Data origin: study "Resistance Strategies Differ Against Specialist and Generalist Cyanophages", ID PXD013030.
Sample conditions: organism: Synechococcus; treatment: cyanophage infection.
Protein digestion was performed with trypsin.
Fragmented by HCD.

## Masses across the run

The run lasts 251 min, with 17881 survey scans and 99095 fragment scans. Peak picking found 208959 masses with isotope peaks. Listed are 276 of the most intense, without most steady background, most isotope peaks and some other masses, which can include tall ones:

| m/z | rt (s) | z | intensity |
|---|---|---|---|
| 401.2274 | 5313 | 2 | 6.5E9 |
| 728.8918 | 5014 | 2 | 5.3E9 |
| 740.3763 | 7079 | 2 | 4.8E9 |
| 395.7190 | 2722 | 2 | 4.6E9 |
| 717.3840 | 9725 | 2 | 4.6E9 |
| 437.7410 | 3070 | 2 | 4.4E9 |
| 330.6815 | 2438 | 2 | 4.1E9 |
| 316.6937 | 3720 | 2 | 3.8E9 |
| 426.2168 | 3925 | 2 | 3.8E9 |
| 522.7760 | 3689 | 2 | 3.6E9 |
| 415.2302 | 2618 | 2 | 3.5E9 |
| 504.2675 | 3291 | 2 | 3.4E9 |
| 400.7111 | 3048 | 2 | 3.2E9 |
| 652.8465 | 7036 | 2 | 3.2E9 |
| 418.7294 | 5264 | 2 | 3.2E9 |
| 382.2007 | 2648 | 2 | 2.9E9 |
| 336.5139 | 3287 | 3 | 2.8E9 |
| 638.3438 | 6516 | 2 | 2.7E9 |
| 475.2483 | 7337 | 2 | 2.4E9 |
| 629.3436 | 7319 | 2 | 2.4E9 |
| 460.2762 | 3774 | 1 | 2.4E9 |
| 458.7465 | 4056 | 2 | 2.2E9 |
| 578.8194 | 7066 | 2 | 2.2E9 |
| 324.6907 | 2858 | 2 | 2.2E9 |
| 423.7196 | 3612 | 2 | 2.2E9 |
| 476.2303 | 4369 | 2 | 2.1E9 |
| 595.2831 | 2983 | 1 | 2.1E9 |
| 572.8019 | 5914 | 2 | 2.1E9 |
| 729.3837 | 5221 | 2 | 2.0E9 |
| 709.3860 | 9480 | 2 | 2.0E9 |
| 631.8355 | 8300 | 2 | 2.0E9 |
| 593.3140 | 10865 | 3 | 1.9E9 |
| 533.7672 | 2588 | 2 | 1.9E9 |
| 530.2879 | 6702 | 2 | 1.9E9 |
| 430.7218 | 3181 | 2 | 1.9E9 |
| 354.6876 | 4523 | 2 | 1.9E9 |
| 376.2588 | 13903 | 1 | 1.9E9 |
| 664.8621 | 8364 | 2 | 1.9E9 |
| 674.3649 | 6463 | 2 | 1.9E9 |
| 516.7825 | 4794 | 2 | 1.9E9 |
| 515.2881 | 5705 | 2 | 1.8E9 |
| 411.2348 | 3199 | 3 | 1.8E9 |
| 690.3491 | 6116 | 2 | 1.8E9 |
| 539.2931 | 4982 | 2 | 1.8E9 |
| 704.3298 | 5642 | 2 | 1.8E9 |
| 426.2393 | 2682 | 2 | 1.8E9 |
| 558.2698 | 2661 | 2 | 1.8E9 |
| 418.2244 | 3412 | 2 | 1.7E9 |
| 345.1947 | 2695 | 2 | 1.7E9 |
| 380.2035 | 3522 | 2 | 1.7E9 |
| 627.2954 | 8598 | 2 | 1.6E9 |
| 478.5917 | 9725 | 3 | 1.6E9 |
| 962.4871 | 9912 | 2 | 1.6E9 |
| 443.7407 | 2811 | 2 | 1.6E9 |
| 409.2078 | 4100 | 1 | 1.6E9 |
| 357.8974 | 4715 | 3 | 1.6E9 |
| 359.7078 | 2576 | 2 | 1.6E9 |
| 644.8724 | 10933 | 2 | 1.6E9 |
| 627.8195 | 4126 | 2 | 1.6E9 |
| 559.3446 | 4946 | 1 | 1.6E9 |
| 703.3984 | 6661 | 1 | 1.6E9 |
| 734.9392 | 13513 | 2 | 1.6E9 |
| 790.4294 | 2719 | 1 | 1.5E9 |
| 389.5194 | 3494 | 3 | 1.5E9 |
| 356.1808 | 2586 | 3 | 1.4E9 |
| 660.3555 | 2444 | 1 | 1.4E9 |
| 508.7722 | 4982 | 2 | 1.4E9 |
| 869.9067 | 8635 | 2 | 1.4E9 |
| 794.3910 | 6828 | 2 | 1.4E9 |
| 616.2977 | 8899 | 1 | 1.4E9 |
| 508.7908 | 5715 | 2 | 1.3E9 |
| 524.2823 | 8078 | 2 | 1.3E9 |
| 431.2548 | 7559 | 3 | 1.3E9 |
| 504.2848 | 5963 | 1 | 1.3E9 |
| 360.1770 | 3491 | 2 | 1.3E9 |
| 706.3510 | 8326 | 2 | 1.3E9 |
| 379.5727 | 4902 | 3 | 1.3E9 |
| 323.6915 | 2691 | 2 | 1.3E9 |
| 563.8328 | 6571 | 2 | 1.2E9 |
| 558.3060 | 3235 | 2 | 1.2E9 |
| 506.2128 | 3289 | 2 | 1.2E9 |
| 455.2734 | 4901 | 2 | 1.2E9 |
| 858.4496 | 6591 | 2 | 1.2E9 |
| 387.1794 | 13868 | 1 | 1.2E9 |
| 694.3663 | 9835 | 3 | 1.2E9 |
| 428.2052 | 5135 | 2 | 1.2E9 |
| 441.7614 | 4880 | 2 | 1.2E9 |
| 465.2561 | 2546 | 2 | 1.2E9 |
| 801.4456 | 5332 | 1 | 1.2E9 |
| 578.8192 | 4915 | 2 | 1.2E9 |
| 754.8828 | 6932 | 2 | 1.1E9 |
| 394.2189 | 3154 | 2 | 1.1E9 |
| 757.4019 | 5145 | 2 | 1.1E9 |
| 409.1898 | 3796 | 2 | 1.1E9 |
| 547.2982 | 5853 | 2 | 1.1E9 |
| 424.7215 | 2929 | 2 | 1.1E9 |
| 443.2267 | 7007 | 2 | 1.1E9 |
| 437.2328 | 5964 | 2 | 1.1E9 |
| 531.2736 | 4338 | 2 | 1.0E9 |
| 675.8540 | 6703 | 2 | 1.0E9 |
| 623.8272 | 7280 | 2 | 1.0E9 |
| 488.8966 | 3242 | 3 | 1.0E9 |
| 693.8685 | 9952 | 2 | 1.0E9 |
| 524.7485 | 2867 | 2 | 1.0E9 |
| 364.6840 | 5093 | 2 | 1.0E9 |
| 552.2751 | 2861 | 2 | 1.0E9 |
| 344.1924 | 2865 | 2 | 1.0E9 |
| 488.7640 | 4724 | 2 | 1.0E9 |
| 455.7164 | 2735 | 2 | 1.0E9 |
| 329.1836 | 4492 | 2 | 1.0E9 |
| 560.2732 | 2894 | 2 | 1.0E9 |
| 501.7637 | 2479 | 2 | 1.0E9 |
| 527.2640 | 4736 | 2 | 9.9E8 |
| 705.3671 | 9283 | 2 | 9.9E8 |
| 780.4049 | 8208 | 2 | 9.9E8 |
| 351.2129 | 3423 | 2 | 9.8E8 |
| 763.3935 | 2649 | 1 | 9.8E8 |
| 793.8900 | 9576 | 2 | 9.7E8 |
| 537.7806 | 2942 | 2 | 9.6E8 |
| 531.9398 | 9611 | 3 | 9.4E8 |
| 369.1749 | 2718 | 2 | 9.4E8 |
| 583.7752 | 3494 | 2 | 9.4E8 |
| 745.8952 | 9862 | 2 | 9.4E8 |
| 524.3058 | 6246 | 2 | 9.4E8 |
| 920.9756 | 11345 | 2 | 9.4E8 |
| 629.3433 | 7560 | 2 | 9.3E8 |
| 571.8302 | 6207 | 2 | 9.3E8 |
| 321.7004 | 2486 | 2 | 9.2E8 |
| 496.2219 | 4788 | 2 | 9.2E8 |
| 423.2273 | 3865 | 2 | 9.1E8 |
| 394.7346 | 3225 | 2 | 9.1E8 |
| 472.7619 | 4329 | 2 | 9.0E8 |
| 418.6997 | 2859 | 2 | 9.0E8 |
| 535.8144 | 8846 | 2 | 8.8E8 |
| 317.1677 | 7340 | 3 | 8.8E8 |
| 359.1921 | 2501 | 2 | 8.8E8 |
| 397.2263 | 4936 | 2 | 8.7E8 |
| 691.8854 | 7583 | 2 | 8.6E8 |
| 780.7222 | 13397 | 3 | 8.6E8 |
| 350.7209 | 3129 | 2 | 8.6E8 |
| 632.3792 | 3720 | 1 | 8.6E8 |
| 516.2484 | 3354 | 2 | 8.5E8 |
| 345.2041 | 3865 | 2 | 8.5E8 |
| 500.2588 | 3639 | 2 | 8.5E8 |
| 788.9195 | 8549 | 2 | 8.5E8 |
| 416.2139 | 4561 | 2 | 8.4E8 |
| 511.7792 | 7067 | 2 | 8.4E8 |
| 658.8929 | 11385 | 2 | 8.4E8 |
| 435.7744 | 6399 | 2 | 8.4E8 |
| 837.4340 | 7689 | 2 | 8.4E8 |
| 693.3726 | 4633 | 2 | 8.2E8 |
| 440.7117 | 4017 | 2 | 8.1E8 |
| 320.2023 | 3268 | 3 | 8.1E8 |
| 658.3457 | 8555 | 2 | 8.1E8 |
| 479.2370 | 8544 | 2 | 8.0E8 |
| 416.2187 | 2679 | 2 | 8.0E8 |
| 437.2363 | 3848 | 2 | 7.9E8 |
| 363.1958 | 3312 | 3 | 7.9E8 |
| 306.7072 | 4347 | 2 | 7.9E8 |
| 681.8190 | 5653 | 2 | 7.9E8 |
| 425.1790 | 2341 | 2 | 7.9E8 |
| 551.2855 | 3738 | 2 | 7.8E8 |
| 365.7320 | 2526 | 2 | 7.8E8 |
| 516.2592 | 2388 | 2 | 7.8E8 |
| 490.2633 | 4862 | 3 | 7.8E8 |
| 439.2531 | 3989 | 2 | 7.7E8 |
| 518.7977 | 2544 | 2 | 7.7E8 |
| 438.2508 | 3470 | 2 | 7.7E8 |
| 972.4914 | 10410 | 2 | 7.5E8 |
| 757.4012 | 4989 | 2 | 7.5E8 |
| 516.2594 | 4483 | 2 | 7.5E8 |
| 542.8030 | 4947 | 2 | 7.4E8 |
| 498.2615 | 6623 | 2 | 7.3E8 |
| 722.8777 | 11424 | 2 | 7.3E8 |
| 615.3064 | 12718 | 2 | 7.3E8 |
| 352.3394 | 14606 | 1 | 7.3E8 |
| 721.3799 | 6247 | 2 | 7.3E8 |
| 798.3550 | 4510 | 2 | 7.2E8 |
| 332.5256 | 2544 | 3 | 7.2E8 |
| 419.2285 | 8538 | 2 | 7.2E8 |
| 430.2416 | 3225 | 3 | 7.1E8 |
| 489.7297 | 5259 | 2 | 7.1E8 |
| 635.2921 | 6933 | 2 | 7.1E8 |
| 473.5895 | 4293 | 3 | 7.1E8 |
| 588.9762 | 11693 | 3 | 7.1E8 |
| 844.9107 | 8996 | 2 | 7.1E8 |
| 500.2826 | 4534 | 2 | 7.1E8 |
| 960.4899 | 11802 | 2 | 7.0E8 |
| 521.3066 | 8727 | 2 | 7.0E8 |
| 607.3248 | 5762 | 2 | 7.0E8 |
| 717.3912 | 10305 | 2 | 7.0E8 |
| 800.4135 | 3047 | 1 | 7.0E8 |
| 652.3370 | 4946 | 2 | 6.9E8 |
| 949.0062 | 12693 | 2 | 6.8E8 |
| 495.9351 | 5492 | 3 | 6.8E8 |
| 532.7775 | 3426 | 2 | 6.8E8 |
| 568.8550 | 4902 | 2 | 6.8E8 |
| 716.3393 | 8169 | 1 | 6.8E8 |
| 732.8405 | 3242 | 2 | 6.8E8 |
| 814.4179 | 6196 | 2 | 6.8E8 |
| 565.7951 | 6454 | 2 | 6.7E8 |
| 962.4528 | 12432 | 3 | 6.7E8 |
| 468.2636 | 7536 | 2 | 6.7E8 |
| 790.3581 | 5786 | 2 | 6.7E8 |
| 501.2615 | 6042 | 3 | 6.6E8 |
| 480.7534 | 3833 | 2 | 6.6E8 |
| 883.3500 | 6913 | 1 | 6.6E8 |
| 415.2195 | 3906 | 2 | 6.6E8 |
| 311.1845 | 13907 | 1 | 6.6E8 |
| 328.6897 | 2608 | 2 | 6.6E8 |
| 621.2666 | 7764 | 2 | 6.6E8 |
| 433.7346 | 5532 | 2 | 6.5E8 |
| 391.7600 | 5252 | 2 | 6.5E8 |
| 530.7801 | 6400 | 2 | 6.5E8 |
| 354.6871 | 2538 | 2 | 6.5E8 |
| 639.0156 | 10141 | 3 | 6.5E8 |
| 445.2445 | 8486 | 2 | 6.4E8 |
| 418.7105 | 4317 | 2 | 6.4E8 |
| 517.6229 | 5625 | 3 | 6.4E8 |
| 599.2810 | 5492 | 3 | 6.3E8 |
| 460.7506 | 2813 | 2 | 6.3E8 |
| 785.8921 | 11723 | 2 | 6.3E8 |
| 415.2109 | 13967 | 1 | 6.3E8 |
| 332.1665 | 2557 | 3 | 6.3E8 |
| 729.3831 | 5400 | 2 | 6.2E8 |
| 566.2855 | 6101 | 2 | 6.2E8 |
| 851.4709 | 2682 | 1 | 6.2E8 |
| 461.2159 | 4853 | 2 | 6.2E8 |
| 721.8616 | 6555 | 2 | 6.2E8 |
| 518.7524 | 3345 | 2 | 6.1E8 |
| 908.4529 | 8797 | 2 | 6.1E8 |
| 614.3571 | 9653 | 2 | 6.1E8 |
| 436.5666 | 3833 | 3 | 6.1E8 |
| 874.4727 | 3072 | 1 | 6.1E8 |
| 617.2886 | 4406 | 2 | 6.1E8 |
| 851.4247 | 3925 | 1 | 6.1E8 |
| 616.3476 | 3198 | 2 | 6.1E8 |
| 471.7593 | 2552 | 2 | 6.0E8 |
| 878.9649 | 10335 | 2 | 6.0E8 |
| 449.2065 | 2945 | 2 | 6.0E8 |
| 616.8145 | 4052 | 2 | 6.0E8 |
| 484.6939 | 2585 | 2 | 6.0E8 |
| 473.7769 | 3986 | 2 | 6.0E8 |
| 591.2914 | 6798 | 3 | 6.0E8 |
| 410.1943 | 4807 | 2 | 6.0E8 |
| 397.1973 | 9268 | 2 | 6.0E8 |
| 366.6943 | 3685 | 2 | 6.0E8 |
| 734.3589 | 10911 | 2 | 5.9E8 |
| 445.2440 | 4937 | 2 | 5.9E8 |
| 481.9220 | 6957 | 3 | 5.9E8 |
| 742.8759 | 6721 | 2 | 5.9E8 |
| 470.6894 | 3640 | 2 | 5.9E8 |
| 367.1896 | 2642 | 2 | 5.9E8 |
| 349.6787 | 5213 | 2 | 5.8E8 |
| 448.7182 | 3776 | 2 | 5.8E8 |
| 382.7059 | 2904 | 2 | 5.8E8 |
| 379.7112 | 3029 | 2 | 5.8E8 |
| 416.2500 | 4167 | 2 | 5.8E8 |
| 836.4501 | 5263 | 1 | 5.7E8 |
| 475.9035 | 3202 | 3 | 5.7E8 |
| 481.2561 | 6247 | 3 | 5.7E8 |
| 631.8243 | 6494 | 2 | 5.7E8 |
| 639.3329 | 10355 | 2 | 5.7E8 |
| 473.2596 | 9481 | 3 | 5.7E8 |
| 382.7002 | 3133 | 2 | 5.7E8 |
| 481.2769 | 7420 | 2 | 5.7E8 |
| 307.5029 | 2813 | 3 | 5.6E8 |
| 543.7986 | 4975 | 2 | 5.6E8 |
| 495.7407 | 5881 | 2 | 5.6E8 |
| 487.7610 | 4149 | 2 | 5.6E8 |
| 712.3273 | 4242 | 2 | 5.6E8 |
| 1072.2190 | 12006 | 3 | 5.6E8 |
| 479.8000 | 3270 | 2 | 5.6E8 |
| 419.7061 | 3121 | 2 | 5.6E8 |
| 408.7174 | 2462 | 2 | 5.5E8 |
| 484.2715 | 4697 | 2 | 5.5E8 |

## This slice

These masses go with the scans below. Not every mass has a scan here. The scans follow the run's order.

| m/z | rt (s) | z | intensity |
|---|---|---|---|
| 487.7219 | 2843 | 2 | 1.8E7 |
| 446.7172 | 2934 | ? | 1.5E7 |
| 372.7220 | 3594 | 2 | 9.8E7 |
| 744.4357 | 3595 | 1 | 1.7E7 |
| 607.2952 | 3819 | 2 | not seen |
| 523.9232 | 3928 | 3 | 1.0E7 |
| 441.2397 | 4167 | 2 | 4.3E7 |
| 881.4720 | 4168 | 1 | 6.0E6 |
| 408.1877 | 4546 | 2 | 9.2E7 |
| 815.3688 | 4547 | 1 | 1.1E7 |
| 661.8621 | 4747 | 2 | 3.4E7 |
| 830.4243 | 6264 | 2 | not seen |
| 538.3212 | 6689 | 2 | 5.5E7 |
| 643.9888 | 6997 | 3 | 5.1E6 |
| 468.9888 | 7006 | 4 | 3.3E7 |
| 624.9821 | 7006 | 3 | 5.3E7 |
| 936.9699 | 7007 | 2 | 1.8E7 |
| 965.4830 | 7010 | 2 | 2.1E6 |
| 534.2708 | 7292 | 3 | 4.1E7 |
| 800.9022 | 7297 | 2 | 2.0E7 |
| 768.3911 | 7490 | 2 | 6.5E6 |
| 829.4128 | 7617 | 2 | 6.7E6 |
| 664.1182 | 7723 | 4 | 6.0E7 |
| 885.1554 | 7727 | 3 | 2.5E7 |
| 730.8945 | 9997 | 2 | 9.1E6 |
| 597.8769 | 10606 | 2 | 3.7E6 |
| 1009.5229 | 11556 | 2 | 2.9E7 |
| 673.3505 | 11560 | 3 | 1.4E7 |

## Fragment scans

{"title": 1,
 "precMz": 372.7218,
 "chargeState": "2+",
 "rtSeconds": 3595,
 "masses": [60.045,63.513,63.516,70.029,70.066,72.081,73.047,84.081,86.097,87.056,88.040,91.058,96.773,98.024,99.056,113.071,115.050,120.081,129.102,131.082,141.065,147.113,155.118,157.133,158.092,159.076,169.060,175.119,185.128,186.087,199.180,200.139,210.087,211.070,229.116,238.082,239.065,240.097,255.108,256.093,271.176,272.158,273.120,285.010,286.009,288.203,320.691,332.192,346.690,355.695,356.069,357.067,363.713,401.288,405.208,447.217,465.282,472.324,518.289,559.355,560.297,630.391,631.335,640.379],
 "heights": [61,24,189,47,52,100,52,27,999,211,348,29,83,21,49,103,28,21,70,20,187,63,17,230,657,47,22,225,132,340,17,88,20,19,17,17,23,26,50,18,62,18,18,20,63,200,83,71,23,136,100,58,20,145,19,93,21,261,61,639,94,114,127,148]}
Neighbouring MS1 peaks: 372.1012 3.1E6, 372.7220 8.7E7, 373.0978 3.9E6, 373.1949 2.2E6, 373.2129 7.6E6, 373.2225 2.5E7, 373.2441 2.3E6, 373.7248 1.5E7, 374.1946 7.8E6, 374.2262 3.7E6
Leading candidate: NASAIIR 0.99
Interpreted peaks:
mz,ion
175.12,y1
288.20,y2
401.29,y3
472.32,y4
559.36,y5
630.39,y6
186.09,b2
273.12,b3
271.18,y2-NH3
169.06,b2-NH3
255.11,b3-H2O
256.09,b3-NH3
87.06,a1
158.09,a2
363.71,precursor-H2O^2+
131.08,internal-AS-CO
141.07,internal-AS-H2O
157.13,internal-AI-CO
159.08,internal-AS
185.13,internal-AI
272.16,internal-SAI
60.05,immonium S
86.10,immonium L/I

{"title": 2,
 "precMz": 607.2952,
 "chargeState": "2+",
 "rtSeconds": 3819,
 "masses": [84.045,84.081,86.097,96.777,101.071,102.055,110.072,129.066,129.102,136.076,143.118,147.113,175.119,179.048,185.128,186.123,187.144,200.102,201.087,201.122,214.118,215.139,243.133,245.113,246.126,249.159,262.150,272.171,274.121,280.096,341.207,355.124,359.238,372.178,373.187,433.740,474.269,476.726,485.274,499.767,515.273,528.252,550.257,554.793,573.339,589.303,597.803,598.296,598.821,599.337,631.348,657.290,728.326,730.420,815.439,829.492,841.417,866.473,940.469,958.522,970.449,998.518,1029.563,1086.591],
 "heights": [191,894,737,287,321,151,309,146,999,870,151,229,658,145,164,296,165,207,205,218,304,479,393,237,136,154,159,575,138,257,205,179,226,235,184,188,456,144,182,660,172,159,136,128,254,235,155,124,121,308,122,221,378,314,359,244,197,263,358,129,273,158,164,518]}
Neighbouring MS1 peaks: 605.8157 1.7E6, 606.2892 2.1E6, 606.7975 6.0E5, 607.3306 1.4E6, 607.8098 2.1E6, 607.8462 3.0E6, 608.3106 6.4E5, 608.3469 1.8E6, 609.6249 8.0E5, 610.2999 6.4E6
Leading candidate: LEELAEHESR at M+1 0.99
Interpreted peaks:
mz,ion
175.12,y1
262.15,y2
528.25,y4
657.29,y5
728.33,y6
841.42,y7
970.45,y8
550.26,y9^2+
243.13,b2
372.18,b3
373.19,y3-H2O
476.73,y8-H2O^2+
215.14,a2
597.80,precursor-H2O^2+
84.05,immonium E-H2O
86.10,immonium L/I
102.06,immonium E
110.07,immonium H

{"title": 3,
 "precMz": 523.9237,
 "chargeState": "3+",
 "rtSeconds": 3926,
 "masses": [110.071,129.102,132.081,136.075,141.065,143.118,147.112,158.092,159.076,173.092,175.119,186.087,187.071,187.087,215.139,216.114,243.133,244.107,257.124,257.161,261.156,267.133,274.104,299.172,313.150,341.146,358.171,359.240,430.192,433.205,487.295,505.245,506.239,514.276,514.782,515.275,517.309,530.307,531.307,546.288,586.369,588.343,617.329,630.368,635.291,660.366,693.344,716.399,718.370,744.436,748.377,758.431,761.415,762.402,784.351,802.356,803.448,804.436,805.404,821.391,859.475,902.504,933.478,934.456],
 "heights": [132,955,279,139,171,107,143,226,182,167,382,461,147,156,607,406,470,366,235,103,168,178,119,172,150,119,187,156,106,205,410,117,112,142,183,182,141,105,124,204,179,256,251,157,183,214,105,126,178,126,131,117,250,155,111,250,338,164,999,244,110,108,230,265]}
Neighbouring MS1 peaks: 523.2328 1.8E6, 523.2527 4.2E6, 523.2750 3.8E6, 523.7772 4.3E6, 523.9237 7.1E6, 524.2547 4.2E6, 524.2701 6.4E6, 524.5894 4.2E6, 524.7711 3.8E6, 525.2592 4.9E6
Leading candidate: NAGQHC[Carbamidomethyl]GTSAVQAIR 0.99
Interpreted peaks:
mz,ion
175.12,y1
359.24,y3
487.30,y4
586.37,y5
744.44,y7
902.50,y9
186.09,b2
158.09,a2
110.07,immonium H

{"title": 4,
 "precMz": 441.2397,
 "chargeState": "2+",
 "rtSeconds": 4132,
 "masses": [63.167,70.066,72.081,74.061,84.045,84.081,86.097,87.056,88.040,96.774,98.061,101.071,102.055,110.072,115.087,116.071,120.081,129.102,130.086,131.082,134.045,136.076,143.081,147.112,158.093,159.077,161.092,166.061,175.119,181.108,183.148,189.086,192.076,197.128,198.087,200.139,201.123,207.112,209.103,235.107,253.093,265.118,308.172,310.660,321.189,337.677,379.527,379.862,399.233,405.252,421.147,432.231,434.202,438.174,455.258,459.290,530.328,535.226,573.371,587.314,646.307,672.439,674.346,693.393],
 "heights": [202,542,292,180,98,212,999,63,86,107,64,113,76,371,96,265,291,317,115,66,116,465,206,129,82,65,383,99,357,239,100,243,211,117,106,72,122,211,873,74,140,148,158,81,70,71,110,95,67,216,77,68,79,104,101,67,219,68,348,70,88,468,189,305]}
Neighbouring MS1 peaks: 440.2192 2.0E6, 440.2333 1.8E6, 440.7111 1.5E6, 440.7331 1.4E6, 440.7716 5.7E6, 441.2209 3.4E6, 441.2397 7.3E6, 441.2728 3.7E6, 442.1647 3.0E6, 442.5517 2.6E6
Leading candidate: STYAQALK 0.65 / something else 0.35
Interpreted peaks:
mz,ion
147.11,y1
459.29,y4
530.33,y5
693.39,y6
189.09,b2
129.10,y1-H2O
130.09,y1-NH3
161.09,a2
432.23,precursor-H2O^2+
434.20,internal-YAQA
74.06,immonium T
84.05,immonium Q-NH3
84.08,immonium K-NH3
86.10,immonium L/I
101.07,immonium Q
136.08,immonium Y

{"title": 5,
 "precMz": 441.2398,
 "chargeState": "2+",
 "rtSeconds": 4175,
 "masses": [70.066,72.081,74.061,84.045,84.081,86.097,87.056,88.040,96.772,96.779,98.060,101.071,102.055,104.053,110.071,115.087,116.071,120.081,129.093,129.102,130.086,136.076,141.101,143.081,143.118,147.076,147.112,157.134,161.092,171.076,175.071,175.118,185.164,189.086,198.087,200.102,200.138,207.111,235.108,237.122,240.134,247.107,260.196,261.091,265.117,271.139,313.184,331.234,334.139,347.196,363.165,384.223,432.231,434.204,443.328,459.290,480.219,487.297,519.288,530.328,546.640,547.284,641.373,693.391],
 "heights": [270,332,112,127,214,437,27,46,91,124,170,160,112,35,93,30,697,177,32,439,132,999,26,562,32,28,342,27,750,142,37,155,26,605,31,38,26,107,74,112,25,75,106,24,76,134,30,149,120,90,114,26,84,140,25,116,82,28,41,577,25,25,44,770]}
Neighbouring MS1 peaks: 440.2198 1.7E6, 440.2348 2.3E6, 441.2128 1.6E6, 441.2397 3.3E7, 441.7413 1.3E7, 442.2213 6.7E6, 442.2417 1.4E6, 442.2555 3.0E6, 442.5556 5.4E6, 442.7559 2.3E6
Leading candidate: STYAQALK 0.99
Interpreted peaks:
mz,ion
147.11,y1
260.20,y2
331.23,y3
459.29,y4
530.33,y5
693.39,y6
347.20,y6^2+
189.09,b2
129.10,y1-H2O
130.09,y1-NH3
171.08,b2-H2O
334.14,b3-H2O
161.09,a2
432.23,precursor-H2O^2+
200.10,internal-AQ
207.11,internal-YA-CO
235.11,internal-YA
237.12,internal-TY-CO
247.11,internal-TY-H2O
265.12,internal-TY
271.14,internal-AQA
313.18,internal-QAL
363.17,internal-YAQ
384.22,internal-AQAL
434.20,internal-YAQA
74.06,immonium T
84.05,immonium Q-NH3
84.08,immonium K-NH3
86.10,immonium L/I
101.07,immonium Q
136.08,immonium Y

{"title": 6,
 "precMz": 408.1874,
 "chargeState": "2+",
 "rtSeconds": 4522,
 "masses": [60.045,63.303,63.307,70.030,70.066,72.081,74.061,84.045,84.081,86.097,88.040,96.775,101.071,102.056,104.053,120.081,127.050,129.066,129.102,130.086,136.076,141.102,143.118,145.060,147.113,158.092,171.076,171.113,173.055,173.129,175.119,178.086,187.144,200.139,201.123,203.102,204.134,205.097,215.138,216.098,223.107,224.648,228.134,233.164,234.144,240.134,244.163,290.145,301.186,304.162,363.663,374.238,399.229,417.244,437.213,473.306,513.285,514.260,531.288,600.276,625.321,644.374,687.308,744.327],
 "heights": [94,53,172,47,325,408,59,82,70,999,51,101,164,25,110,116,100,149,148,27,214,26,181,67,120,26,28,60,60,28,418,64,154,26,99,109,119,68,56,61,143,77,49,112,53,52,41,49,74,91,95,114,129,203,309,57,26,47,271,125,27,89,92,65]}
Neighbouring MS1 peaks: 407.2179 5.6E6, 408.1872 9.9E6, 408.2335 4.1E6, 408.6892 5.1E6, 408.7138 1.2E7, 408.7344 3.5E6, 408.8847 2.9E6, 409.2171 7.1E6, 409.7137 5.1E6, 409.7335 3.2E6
Leading candidate: AGSYFDR 0.99
Interpreted peaks:
mz,ion
175.12,y1
290.15,y2
437.21,y3
600.28,y4
687.31,y5
744.33,y6
129.07,b2
216.10,b3
158.09,y1-NH3
363.66,y6-H2O^2+
101.07,a2
60.05,immonium S
88.04,immonium D
120.08,immonium F
136.08,immonium Y

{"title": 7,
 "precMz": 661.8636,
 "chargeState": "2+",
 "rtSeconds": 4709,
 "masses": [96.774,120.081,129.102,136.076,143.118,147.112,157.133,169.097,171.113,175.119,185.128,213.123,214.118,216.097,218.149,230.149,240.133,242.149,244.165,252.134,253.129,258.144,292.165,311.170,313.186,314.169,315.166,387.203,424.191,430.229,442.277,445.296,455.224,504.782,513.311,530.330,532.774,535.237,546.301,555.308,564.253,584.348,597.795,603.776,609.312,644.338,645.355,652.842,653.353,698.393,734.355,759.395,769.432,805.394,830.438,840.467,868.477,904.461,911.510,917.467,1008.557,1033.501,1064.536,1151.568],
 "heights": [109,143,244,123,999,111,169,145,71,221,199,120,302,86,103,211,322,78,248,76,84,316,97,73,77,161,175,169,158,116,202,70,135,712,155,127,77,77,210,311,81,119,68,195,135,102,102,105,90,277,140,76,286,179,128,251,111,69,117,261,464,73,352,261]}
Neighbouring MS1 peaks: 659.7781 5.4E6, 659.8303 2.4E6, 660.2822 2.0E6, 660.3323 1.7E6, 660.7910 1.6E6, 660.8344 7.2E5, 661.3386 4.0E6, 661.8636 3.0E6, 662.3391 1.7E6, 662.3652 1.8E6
Leading candidate: VNTPAAANAAPVAR 0.99
Interpreted peaks:
mz,ion
175.12,y1
442.28,y4
513.31,y5
584.35,y6
698.39,y7
769.43,y8
840.47,y9
911.51,y10
1008.56,y11
504.78,y11^2+
555.31,y12^2+
214.12,b2
315.17,b3
546.30,y12-H2O^2+
653.35,precursor-NH3^2+
240.13,internal-PAA
311.17,internal-PAAA

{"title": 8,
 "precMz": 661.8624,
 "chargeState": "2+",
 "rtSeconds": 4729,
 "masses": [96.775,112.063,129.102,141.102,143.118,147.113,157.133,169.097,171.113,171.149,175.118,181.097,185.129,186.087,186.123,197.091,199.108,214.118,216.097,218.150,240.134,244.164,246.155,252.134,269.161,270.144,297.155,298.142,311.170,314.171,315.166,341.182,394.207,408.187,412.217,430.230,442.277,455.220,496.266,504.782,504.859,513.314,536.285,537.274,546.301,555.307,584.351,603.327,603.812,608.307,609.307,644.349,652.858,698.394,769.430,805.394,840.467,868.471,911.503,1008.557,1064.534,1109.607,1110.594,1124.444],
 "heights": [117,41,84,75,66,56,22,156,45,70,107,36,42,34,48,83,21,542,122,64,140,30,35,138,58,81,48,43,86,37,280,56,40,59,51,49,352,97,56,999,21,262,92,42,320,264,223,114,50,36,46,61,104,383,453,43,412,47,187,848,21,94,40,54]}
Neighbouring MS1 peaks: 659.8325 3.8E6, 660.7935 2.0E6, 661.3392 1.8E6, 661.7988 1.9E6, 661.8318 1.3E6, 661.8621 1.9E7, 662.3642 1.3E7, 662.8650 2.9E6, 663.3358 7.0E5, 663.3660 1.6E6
The same precursor as scan 7 and at about the same time. Recurring here: that scan's y6, y7, y8, y9, y10, y11, y11^2+ and y12^2+.
Leading candidate: VNTPAAANAAPVAR 0.99
Interpreted peaks:
mz,ion
175.12,y1
246.16,y2
442.28,y4
513.31,y5
584.35,y6
698.39,y7
769.43,y8
840.47,y9
911.50,y10
1008.56,y11
504.78,y11^2+
1109.61,y12
555.31,y12^2+
214.12,b2
315.17,b3
412.22,b4
496.27,y11-NH3^2+
546.30,y12-H2O^2+
603.33,y13-H2O^2+
603.81,y13-NH3^2+
197.09,b2-NH3
297.16,b3-H2O
298.14,b3-NH3
394.21,b4-H2O
536.29,b6-H2O
608.31,b7-NH3
186.12,a2
652.86,precursor-H2O^2+
141.10,internal-PA-CO
143.12,internal-VA-CO
169.10,internal-PA
171.11,internal-VA
181.10,internal-TP-H2O
186.09,internal-AN
199.11,internal-TP
216.10,internal-NT
240.13,internal-PAA
252.13,internal-TPA-H2O
270.14,internal-TPA
311.17,internal-PAAA
341.18,internal-TPAA

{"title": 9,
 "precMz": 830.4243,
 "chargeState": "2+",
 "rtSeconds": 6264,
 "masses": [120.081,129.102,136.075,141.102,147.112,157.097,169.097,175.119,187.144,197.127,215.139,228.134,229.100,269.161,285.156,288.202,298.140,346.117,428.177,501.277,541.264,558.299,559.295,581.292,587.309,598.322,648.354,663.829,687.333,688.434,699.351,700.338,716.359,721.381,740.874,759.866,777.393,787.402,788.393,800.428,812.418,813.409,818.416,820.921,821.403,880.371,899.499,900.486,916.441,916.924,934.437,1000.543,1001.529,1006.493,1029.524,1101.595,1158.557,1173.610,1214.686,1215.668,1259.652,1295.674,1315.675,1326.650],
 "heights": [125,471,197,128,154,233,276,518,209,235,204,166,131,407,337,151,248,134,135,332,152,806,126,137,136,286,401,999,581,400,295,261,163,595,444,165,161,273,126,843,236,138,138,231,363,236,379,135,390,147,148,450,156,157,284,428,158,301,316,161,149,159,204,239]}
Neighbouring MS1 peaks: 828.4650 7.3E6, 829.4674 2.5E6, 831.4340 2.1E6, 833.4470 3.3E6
Leading candidate: LTADGTTTVIEPAQSR 0.90
Interpreted peaks:
mz,ion
175.12,y1
558.30,y5
687.33,y6
800.43,y7
899.50,y8
1000.54,y9
1101.60,y10
1259.65,y12
215.14,b2
197.13,b2-H2O
541.26,b6-H2O
187.14,a2
298.14,internal-EPA

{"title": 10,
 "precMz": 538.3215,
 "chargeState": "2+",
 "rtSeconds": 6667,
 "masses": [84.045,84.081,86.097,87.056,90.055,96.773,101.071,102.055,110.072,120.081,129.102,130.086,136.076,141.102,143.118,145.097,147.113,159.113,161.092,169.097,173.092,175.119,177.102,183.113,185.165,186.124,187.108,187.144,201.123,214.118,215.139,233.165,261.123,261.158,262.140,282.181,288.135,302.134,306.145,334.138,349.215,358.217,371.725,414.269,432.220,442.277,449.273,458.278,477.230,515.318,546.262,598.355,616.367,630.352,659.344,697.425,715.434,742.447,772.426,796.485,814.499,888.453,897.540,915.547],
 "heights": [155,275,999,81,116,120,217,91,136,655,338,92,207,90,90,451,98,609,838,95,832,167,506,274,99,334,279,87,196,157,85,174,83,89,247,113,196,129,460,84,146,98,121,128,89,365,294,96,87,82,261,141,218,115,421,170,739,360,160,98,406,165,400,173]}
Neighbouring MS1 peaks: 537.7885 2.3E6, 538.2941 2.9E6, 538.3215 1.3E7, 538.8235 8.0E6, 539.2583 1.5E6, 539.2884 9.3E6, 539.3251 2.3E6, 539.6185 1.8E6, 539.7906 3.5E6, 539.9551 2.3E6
Leading candidate: KSVVTTVVTAA 0.99
Interpreted peaks:
mz,ion
90.06,y1
161.09,y2
262.14,y3
414.27,b4
515.32,b5
616.37,b6
715.43,b7
358.22,b7^2+
814.50,b8
915.55,b9
458.28,b9^2+
598.36,b6-H2O
697.43,b7-H2O
349.22,b7-H2O^2+
796.49,b8-H2O
897.54,b9-H2O
449.27,b9-H2O^2+
84.08,immonium K-NH3

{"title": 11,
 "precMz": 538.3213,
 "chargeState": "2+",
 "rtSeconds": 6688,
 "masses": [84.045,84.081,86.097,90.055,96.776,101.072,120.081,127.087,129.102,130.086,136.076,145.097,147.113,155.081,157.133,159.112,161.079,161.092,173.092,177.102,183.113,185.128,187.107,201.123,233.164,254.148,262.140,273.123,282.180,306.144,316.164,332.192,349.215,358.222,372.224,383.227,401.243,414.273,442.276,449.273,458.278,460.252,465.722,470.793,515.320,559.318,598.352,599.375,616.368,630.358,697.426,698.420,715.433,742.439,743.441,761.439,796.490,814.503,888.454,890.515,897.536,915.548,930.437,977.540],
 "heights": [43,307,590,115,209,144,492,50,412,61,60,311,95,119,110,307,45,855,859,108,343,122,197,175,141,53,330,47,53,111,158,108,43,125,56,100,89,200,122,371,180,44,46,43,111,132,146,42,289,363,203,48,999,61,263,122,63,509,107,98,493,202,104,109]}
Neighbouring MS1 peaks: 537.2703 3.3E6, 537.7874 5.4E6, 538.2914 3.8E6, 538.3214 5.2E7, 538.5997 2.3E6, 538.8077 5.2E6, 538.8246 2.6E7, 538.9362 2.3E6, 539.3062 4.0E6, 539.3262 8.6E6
The same precursor as scan 10 and at about the same time. The peaks in common include that scan's b7, b7^2+, b8, b9, b9^2+, y1, y2 and y3.
Leading candidate: KSVVTTVVTAA 0.99
Interpreted peaks:
mz,ion
90.06,y1
161.09,y2
262.14,y3
761.44,y8
414.27,b4
515.32,b5
616.37,b6
715.43,b7
358.22,b7^2+
814.50,b8
915.55,b9
458.28,b9^2+
598.35,b6-H2O
697.43,b7-H2O
349.22,b7-H2O^2+
796.49,b8-H2O
897.54,b9-H2O
449.27,b9-H2O^2+
145.10,internal-TA-CO
155.08,internal-TA-H2O
159.11,internal-SV-CO
173.09,internal-TA
183.11,internal-VT-H2O
187.11,internal-SV
201.12,internal-VT
84.08,immonium K-NH3

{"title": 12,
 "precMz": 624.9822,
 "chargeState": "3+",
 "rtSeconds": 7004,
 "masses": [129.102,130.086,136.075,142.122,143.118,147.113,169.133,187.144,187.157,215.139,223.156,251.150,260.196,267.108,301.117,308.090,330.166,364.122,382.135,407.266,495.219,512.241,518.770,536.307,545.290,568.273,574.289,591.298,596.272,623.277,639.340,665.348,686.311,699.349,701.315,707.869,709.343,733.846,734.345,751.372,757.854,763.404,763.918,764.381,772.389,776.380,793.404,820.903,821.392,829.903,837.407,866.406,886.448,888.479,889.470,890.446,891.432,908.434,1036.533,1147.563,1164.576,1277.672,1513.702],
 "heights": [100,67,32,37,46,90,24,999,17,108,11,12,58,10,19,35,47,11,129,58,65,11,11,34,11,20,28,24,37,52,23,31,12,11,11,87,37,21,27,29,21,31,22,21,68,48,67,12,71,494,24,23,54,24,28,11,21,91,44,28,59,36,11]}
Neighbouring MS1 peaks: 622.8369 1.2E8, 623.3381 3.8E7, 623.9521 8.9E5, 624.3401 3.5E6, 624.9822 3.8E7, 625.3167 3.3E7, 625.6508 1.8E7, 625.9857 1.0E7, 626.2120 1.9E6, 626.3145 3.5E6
Leading candidate: TIDEHIQKDQEEFLK 0.99
Interpreted peaks:
mz,ion
147.11,y1
260.20,y2
407.27,y3
536.31,y4
665.35,y5
793.40,y6
908.43,y7
1036.53,y8
518.77,y8^2+
1164.58,y9
1277.67,y10
639.34,y10^2+
707.87,y11^2+
772.39,y12^2+
829.90,y13^2+
886.45,y14^2+
591.30,y14^3+
215.14,b2
330.17,b3
596.27,b5
709.34,b6
837.41,b7
733.85,b12^2+
129.10,y1-H2O
130.09,y1-NH3
776.38,y6-NH3
1147.56,y9-NH3
574.29,y9-NH3^2+
699.35,y11-NH3^2+
820.90,y13-H2O^2+
821.39,y13-NH3^2+
187.14,a2
568.27,a5
223.16,internal-HI-CO
251.15,internal-HI
267.11,internal-EH
364.12,internal-DEH-H2O
382.14,internal-DEH
495.22,internal-IDEH
734.35,b12^2+ 13C

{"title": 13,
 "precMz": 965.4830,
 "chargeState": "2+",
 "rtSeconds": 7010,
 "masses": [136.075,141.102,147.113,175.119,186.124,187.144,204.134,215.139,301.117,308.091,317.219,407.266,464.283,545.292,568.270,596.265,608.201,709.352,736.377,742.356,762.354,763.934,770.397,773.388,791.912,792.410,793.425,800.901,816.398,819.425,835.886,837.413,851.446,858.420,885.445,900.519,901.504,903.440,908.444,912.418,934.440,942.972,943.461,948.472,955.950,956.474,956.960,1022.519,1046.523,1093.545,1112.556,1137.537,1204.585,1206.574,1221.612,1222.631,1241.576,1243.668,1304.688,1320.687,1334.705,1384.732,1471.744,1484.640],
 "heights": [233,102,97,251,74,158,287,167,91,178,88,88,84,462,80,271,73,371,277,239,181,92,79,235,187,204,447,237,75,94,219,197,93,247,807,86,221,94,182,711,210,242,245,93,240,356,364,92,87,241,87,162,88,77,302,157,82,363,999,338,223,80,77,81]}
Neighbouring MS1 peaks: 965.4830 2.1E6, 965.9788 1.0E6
Compared with scan 12, the neutral mass is about 57.03 Da heavier. Recurring here: scan 12's b2, b5, b6, b7, y1, y3 and y7. Moved by the same mass, divided by the ion's charge: scan 12's b12^2+ to 762.35, y8 to 1093.55, y9 to 1221.61, y10 to 1334.71, y11^2+ to 736.38.
Leading candidate: TIDEHIQK[Carbamidomethyl]DQEEFLK 0.75 / something else 0.25
Interpreted peaks:
mz,ion
147.11,y1
407.27,y3
908.44,y7
1093.55,y8
1221.61,y9
1334.71,y10
1471.74,y11
736.38,y11^2+
800.90,y12^2+
858.42,y13^2+
215.14,b2
596.27,b5
709.35,b6
837.41,b7
1022.52,b8
1137.54,b9
762.35,b12^2+
835.89,b13^2+
1204.59,y9-NH3
791.91,y12-H2O^2+
187.14,a2
568.27,a5
956.47,precursor-H2O^2+
956.96,precursor-NH3^2+
792.41,y12-H2O^2+ 13C

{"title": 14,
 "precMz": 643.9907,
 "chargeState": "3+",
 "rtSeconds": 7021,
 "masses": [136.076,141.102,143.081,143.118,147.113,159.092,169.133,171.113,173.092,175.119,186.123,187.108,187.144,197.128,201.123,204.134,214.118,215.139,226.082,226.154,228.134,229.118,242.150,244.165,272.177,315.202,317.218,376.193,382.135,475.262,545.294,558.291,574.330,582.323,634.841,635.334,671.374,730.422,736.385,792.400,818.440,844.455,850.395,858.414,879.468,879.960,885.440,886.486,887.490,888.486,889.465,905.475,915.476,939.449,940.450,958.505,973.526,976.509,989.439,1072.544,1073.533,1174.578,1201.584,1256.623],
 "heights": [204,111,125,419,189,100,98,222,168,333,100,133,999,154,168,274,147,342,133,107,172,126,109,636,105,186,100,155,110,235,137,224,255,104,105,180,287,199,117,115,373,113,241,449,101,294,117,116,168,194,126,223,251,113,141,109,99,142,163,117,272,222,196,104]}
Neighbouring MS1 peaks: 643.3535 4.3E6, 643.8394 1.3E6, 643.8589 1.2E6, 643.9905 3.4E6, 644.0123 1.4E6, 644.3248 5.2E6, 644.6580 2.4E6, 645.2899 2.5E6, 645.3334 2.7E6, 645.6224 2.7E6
Leading candidate: none found

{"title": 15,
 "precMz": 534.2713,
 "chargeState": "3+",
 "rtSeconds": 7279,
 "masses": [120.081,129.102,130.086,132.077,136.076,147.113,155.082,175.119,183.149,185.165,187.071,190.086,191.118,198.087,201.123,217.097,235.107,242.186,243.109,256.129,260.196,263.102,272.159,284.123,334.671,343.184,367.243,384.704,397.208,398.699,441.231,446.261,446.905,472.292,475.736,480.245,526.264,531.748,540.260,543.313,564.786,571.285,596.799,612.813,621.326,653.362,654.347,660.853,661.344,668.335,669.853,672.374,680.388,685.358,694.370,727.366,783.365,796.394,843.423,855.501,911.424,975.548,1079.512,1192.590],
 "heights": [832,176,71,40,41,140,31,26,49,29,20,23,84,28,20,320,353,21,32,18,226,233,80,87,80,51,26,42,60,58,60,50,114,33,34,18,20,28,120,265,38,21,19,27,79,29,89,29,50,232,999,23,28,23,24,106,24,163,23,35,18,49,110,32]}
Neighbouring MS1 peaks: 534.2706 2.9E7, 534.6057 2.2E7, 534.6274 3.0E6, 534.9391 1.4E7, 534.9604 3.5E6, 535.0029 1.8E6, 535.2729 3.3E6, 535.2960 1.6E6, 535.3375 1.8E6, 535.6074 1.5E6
Leading candidate: FDPLREGDQPGELK 0.99
Interpreted peaks:
mz,ion
147.11,y1
260.20,y2
446.26,y4
543.31,y5
272.16,y5^2+
843.42,y8
564.79,y10^2+
621.33,y11^2+
669.85,y12^2+
446.91,y12^3+
727.37,y13^2+
263.10,b2
129.10,y1-H2O
130.09,y1-NH3
242.19,y2-H2O
653.36,y6-H2O
654.35,y6-NH3
612.81,y11-NH3^2+
660.85,y12-H2O^2+
661.34,y12-NH3^2+
235.11,a2
155.08,internal-PG
187.07,internal-EG
284.12,internal-PGE
367.24,internal-PLR
397.21,internal-PGEL
668.34,internal-PLREGD
120.08,immonium F

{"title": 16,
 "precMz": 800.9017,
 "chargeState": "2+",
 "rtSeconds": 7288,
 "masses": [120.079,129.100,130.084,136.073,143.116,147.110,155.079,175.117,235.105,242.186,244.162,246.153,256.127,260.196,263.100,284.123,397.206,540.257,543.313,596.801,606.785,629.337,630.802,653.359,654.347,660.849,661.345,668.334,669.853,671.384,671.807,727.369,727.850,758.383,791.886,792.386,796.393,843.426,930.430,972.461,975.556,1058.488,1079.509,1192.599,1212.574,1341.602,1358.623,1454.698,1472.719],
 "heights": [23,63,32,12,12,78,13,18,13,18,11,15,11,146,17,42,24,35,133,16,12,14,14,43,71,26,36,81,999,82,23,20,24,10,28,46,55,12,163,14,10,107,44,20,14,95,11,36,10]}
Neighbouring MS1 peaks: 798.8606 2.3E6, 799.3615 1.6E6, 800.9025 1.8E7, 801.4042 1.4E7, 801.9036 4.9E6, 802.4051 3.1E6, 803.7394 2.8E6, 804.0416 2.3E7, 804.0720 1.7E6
The same neutral mass as scan 15, in a different charge state and at about the same time. Shared peaks include scan 15's b2, y1, y2, y5, y8, y12^2+ and y13^2+.
Leading candidate: FDPLREGDQPGELK 0.99
Interpreted peaks:
mz,ion
147.11,y1
260.20,y2
543.31,y5
843.43,y8
972.46,y9
669.85,y12^2+
727.37,y13^2+
263.10,b2
629.34,b5
758.38,b6
930.43,b8
1058.49,b9
1212.57,b11
606.79,b11^2+
1341.60,b12
1454.70,b13
727.85,b13^2+
130.08,y1-NH3
242.19,y2-H2O
653.36,y6-H2O
654.35,y6-NH3
660.85,y12-H2O^2+
661.35,y12-NH3^2+
235.11,a2
791.89,precursor-H2O^2+
792.39,precursor-NH3^2+
284.12,internal-PGE
397.21,internal-PGEL
668.33,internal-PLREGD
120.08,immonium F

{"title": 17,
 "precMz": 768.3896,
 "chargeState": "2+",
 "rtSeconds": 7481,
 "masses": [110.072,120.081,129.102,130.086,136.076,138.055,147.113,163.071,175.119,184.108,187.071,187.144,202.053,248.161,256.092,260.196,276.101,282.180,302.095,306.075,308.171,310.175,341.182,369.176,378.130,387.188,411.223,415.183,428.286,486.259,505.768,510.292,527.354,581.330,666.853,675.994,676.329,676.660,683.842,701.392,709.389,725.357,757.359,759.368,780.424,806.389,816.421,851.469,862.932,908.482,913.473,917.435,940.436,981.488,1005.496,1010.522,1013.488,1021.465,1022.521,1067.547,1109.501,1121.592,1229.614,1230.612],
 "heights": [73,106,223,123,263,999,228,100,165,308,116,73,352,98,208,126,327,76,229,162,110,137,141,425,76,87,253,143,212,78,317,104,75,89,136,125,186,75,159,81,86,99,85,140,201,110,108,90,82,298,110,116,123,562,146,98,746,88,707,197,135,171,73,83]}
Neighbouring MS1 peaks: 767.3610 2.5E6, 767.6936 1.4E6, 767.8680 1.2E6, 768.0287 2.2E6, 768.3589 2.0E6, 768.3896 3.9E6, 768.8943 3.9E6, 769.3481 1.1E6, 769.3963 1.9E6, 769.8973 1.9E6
Leading candidate: ADS[Formyl]LVNGAAQAVYTK 0.80 / something else 0.20
Interpreted peaks:
mz,ion
147.11,y1
248.16,y2
411.22,y3
510.29,y4
581.33,y5
709.39,y6
780.42,y7
851.47,y8
908.48,y9
1022.52,y10
1121.59,y11
187.07,b2
302.10,b3
415.18,b4
129.10,y1-H2O
130.09,y1-NH3
1005.50,y10-NH3
387.19,a4
136.08,immonium Y

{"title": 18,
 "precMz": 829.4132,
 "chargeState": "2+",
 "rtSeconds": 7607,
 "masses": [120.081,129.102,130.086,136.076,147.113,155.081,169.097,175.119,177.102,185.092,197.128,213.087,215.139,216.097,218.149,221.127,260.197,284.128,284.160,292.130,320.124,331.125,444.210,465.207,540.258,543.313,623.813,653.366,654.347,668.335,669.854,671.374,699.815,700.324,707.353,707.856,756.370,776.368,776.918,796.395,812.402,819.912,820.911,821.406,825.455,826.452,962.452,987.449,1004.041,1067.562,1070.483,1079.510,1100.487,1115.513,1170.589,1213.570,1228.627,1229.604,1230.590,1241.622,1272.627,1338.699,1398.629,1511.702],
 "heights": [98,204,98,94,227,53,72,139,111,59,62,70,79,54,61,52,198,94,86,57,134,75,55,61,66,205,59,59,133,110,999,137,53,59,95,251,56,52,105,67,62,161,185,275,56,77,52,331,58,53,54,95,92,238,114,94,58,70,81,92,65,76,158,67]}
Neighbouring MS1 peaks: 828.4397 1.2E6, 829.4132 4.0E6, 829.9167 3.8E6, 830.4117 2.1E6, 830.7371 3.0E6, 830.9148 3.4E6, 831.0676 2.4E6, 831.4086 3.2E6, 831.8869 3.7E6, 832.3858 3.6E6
Leading candidate: [Carbamidomethyl]-FDPLREGDQPGELK 0.30 / FD[Carbamidomethyl]PLREGDQPGELK 0.10 / something else 0.60
Interpreted peaks (best match):
mz,ion
147.11,y1
260.20,y2
543.31,y5
671.37,y6
1338.70,y12
669.85,y12^2+
320.12,b2
987.45,b8
1115.51,b9
1398.63,b12
699.82,b12^2+
1511.70,b13
129.10,y1-H2O
130.09,y1-NH3
653.37,y6-H2O
654.35,y6-NH3
177.10,a1
292.13,a2
155.08,internal-PG
185.09,internal-DP-CO
213.09,internal-DP
668.34,internal-PLREGD
120.08,immonium F

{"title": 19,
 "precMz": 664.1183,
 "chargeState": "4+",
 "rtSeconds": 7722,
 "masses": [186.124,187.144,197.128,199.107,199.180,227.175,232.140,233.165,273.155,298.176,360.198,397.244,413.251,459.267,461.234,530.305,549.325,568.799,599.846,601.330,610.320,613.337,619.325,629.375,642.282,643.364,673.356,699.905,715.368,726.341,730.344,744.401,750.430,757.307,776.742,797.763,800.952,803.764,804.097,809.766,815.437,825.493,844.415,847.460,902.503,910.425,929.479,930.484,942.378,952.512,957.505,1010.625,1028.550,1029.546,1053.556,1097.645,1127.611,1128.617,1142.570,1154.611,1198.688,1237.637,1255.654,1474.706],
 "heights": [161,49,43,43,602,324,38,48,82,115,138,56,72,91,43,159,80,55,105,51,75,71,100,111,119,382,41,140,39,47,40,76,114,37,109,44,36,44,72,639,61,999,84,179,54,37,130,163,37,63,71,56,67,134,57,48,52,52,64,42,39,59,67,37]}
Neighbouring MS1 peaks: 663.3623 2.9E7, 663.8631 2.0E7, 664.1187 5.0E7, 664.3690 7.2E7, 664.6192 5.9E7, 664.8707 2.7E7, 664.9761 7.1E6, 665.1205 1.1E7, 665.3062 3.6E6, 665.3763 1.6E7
Leading candidate: LLVERPEDTTTLSTSGKPVVAVGQR 0.99
Interpreted peaks:
mz,ion
360.20,y3
459.27,y4
530.31,y5
629.38,y6
825.49,y8
413.25,y8^2+
1097.65,y11
549.33,y11^2+
1198.69,y12
599.85,y12^2+
643.36,y13^2+
699.91,y14^2+
750.43,y15^2+
800.95,y16^2+
776.74,y22^3+
809.77,y23^3+
847.46,y24^3+
227.18,b2
952.51,b8
1053.56,b9
1154.61,b10
1255.65,b11
610.32,b17^3+
568.80,b10-H2O^2+
1237.64,b11-H2O
619.33,b11-H2O^2+
199.18,a2
186.12,internal-GK
197.13,internal-PV
273.16,internal-SGK

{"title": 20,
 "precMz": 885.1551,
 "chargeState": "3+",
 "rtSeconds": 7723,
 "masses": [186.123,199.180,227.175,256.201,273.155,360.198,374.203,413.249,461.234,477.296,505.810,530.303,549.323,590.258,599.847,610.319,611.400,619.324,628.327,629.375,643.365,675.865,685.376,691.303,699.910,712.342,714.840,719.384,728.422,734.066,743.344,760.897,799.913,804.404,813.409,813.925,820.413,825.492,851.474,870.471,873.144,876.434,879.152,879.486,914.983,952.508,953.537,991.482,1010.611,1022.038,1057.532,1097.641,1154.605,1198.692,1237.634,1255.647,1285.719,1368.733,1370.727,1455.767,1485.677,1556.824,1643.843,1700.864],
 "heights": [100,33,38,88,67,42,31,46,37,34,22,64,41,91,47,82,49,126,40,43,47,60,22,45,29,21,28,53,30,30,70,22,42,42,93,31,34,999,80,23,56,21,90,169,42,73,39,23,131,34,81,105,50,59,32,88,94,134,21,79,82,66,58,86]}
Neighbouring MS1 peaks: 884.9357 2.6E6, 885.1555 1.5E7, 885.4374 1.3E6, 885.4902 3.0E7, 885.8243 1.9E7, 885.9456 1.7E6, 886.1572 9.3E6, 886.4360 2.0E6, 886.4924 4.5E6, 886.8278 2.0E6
Same neutral mass as scan 19, at another charge and at about the same time. The peaks in common include that scan's y8, y8^2+, y11, y11^2+, y12, y12^2+, y13^2+ and y14^2+.
Leading candidate: LLVERPEDTTTLSTSGKPVVAVGQR 0.99
Interpreted peaks:
mz,ion
360.20,y3
530.30,y5
629.38,y6
825.49,y8
413.25,y8^2+
477.30,y9^2+
1010.61,y10
505.81,y10^2+
1097.64,y11
549.32,y11^2+
1198.69,y12
599.85,y12^2+
1285.72,y13
643.37,y13^2+
699.91,y14^2+
851.47,y17^2+
1022.04,y20^2+
227.18,b2
952.51,b8
1154.61,b10
1255.65,b11
628.33,b11^2+
1368.73,b12
1455.77,b13
1556.82,b14
1643.84,b15
1700.86,b16
914.98,b17^2+
1237.63,b11-H2O
619.32,b11-H2O^2+
675.87,b12-H2O^2+
719.38,b13-H2O^2+
199.18,a2
879.15,precursor-H2O^3+
879.49,precursor-NH3^3+
186.12,internal-GK
273.16,internal-SGK
374.20,internal-TSGK

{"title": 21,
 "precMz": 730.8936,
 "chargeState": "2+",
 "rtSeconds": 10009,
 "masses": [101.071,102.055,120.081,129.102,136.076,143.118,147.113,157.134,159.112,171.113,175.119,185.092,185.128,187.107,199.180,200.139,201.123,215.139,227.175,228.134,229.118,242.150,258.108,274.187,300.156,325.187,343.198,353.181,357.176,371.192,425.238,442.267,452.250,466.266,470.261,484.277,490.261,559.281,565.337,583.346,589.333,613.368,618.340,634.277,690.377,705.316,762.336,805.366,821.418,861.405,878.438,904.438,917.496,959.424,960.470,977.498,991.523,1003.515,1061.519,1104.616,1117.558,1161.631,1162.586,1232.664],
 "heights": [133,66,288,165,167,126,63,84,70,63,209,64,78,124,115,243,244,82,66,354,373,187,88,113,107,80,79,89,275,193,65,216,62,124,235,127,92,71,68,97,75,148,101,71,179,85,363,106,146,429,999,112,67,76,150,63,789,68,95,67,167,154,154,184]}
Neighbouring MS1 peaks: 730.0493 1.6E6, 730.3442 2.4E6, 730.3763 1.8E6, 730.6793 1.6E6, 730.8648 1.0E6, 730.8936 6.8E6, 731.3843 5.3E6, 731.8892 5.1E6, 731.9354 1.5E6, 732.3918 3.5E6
Leading candidate: VEAGIIGMTVSEVR 0.99
Interpreted peaks:
mz,ion
175.12,y1
274.19,y2
490.26,y4
589.33,y5
690.38,y6
821.42,y7
878.44,y8
991.52,y9
1104.62,y10
1161.63,y11
1232.66,y12
229.12,b2
300.16,b3
357.18,b4
470.26,b5
583.35,b6
861.41,y8-NH3
452.25,b5-H2O
565.34,b6-H2O
201.12,a2
442.27,a5
143.12,internal-GI-CO
159.11,internal-VS-CO
171.11,internal-GI
187.11,internal-VS
199.18,internal-II-CO
227.18,internal-II
242.15,internal-AGI
258.11,internal-EAG
371.19,internal-EAGI
102.06,immonium E

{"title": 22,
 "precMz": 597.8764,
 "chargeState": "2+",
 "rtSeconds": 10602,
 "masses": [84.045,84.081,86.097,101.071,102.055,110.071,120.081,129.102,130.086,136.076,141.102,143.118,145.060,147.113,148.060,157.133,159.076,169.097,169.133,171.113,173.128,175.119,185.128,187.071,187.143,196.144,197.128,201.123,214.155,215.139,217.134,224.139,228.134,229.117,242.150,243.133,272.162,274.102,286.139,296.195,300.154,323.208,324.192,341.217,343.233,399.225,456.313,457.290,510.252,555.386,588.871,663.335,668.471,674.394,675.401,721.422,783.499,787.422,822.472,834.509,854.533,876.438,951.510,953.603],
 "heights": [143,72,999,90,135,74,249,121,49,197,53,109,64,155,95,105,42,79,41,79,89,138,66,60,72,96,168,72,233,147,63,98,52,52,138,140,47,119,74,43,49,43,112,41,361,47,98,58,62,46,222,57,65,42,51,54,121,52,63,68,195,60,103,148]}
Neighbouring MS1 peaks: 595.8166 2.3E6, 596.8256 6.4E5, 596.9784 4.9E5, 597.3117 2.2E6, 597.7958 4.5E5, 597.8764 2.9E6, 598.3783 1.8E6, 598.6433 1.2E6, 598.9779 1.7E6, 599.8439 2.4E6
Leading candidate: QLVADLVLPVK 0.99
Interpreted peaks:
mz,ion
147.11,y1
343.23,y3
456.31,y4
555.39,y5
668.47,y6
783.50,y7
854.53,y8
953.60,y9
242.15,b2
341.22,b3
129.10,y1-H2O
130.09,y1-NH3
224.14,b2-H2O
323.21,b3-H2O
324.19,b3-NH3
510.25,b5-NH3
721.42,b7-H2O
834.51,b8-H2O
101.07,a1
214.16,a2
588.87,precursor-H2O^2+
143.12,internal-VA-CO
159.08,internal-AD-CO
169.13,internal-PV-CO
171.11,internal-VA
187.07,internal-AD
197.13,internal-PV
201.12,internal-DL-CO
229.12,internal-DL
286.14,internal-VAD
300.15,internal-ADL
399.23,internal-LVAD
84.05,immonium Q-NH3
84.08,immonium K-NH3
86.10,immonium L/I

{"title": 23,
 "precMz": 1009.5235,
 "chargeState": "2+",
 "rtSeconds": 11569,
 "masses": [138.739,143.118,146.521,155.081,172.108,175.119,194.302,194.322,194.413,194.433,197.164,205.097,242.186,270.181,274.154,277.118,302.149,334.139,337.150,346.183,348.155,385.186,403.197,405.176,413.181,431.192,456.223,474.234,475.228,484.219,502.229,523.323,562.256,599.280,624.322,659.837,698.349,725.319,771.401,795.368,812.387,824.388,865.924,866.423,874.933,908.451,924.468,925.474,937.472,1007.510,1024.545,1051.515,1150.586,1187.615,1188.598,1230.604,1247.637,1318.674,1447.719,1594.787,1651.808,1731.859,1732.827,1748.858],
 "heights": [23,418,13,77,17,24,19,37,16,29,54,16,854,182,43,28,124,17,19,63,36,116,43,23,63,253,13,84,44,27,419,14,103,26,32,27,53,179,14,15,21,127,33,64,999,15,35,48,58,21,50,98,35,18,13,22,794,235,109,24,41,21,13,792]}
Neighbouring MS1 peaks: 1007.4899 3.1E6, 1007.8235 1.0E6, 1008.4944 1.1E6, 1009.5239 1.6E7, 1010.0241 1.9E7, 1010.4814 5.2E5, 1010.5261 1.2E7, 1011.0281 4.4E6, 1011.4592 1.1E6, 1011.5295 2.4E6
Leading candidate: [Carbamidomethyl]-LVPGFEAPVNLVYSEGNR 0.85 / something else 0.15
Interpreted peaks:
mz,ion
175.12,y1
346.18,y3
475.23,y4
562.26,y5
725.32,y6
824.39,y7
937.47,y8
1051.52,y9
1150.59,y10
1247.64,y11
624.32,y11^2+
1318.67,y12
659.84,y12^2+
1447.72,y13
1594.79,y14
1651.81,y15
1748.86,y16
874.93,y16^2+
924.47,y17^2+
270.18,b2
771.40,b7
1230.60,y11-NH3
865.92,y16-H2O^2+
866.42,y16-NH3^2+
143.12,a1
242.19,a2
155.08,internal-PG
205.10,internal-GF
277.12,internal-FE
302.15,internal-PGF
334.14,internal-GFE
348.16,internal-FEA
405.18,internal-GFEA
431.19,internal-PGFE
502.23,internal-PGFEA
523.32,internal-PVNLV
599.28,internal-PGFEAP

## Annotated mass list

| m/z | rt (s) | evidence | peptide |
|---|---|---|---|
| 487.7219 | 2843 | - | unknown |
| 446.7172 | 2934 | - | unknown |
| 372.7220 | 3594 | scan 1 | NASAIIR |
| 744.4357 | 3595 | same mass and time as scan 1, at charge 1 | NASAIIR |
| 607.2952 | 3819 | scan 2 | LEELAEHESR at M+1 |
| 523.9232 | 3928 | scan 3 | NAGQHC[Carbamidomethyl]GTSAVQAIR |
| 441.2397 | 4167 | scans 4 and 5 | STYAQALK |
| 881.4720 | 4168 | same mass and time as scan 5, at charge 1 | STYAQALK |
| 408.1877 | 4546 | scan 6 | AGSYFDR |
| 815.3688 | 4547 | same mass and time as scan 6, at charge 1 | AGSYFDR |
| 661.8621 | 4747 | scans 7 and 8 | VNTPAAANAAPVAR |
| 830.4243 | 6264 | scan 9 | LTADGTTTVIEPAQSR |
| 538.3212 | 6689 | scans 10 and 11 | KSVVTTVVTAA |
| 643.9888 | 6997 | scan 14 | unknown |
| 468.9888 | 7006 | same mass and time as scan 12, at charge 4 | TIDEHIQKDQEEFLK |
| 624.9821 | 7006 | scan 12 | TIDEHIQKDQEEFLK |
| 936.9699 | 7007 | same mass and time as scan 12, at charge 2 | TIDEHIQKDQEEFLK |
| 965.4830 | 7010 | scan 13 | TIDEHIQK[Carbamidomethyl]DQEEFLK (uncertain) |
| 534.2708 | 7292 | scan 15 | FDPLREGDQPGELK |
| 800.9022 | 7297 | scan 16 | FDPLREGDQPGELK |
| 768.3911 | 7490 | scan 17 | ADS[Formyl]LVNGAAQAVYTK (uncertain) |
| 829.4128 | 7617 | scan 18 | [Carbamidomethyl]-FDPLREGDQPGELK (only a guess) |
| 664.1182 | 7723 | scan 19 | LLVERPEDTTTLSTSGKPVVAVGQR |
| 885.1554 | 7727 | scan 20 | LLVERPEDTTTLSTSGKPVVAVGQR |
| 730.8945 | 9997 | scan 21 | VEAGIIGMTVSEVR |
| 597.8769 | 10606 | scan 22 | QLVADLVLPVK |
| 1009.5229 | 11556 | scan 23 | [Carbamidomethyl]-LVPGFEAPVNLVYSEGNR |
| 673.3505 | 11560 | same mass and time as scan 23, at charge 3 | [Carbamidomethyl]-LVPGFEAPVNLVYSEGNR |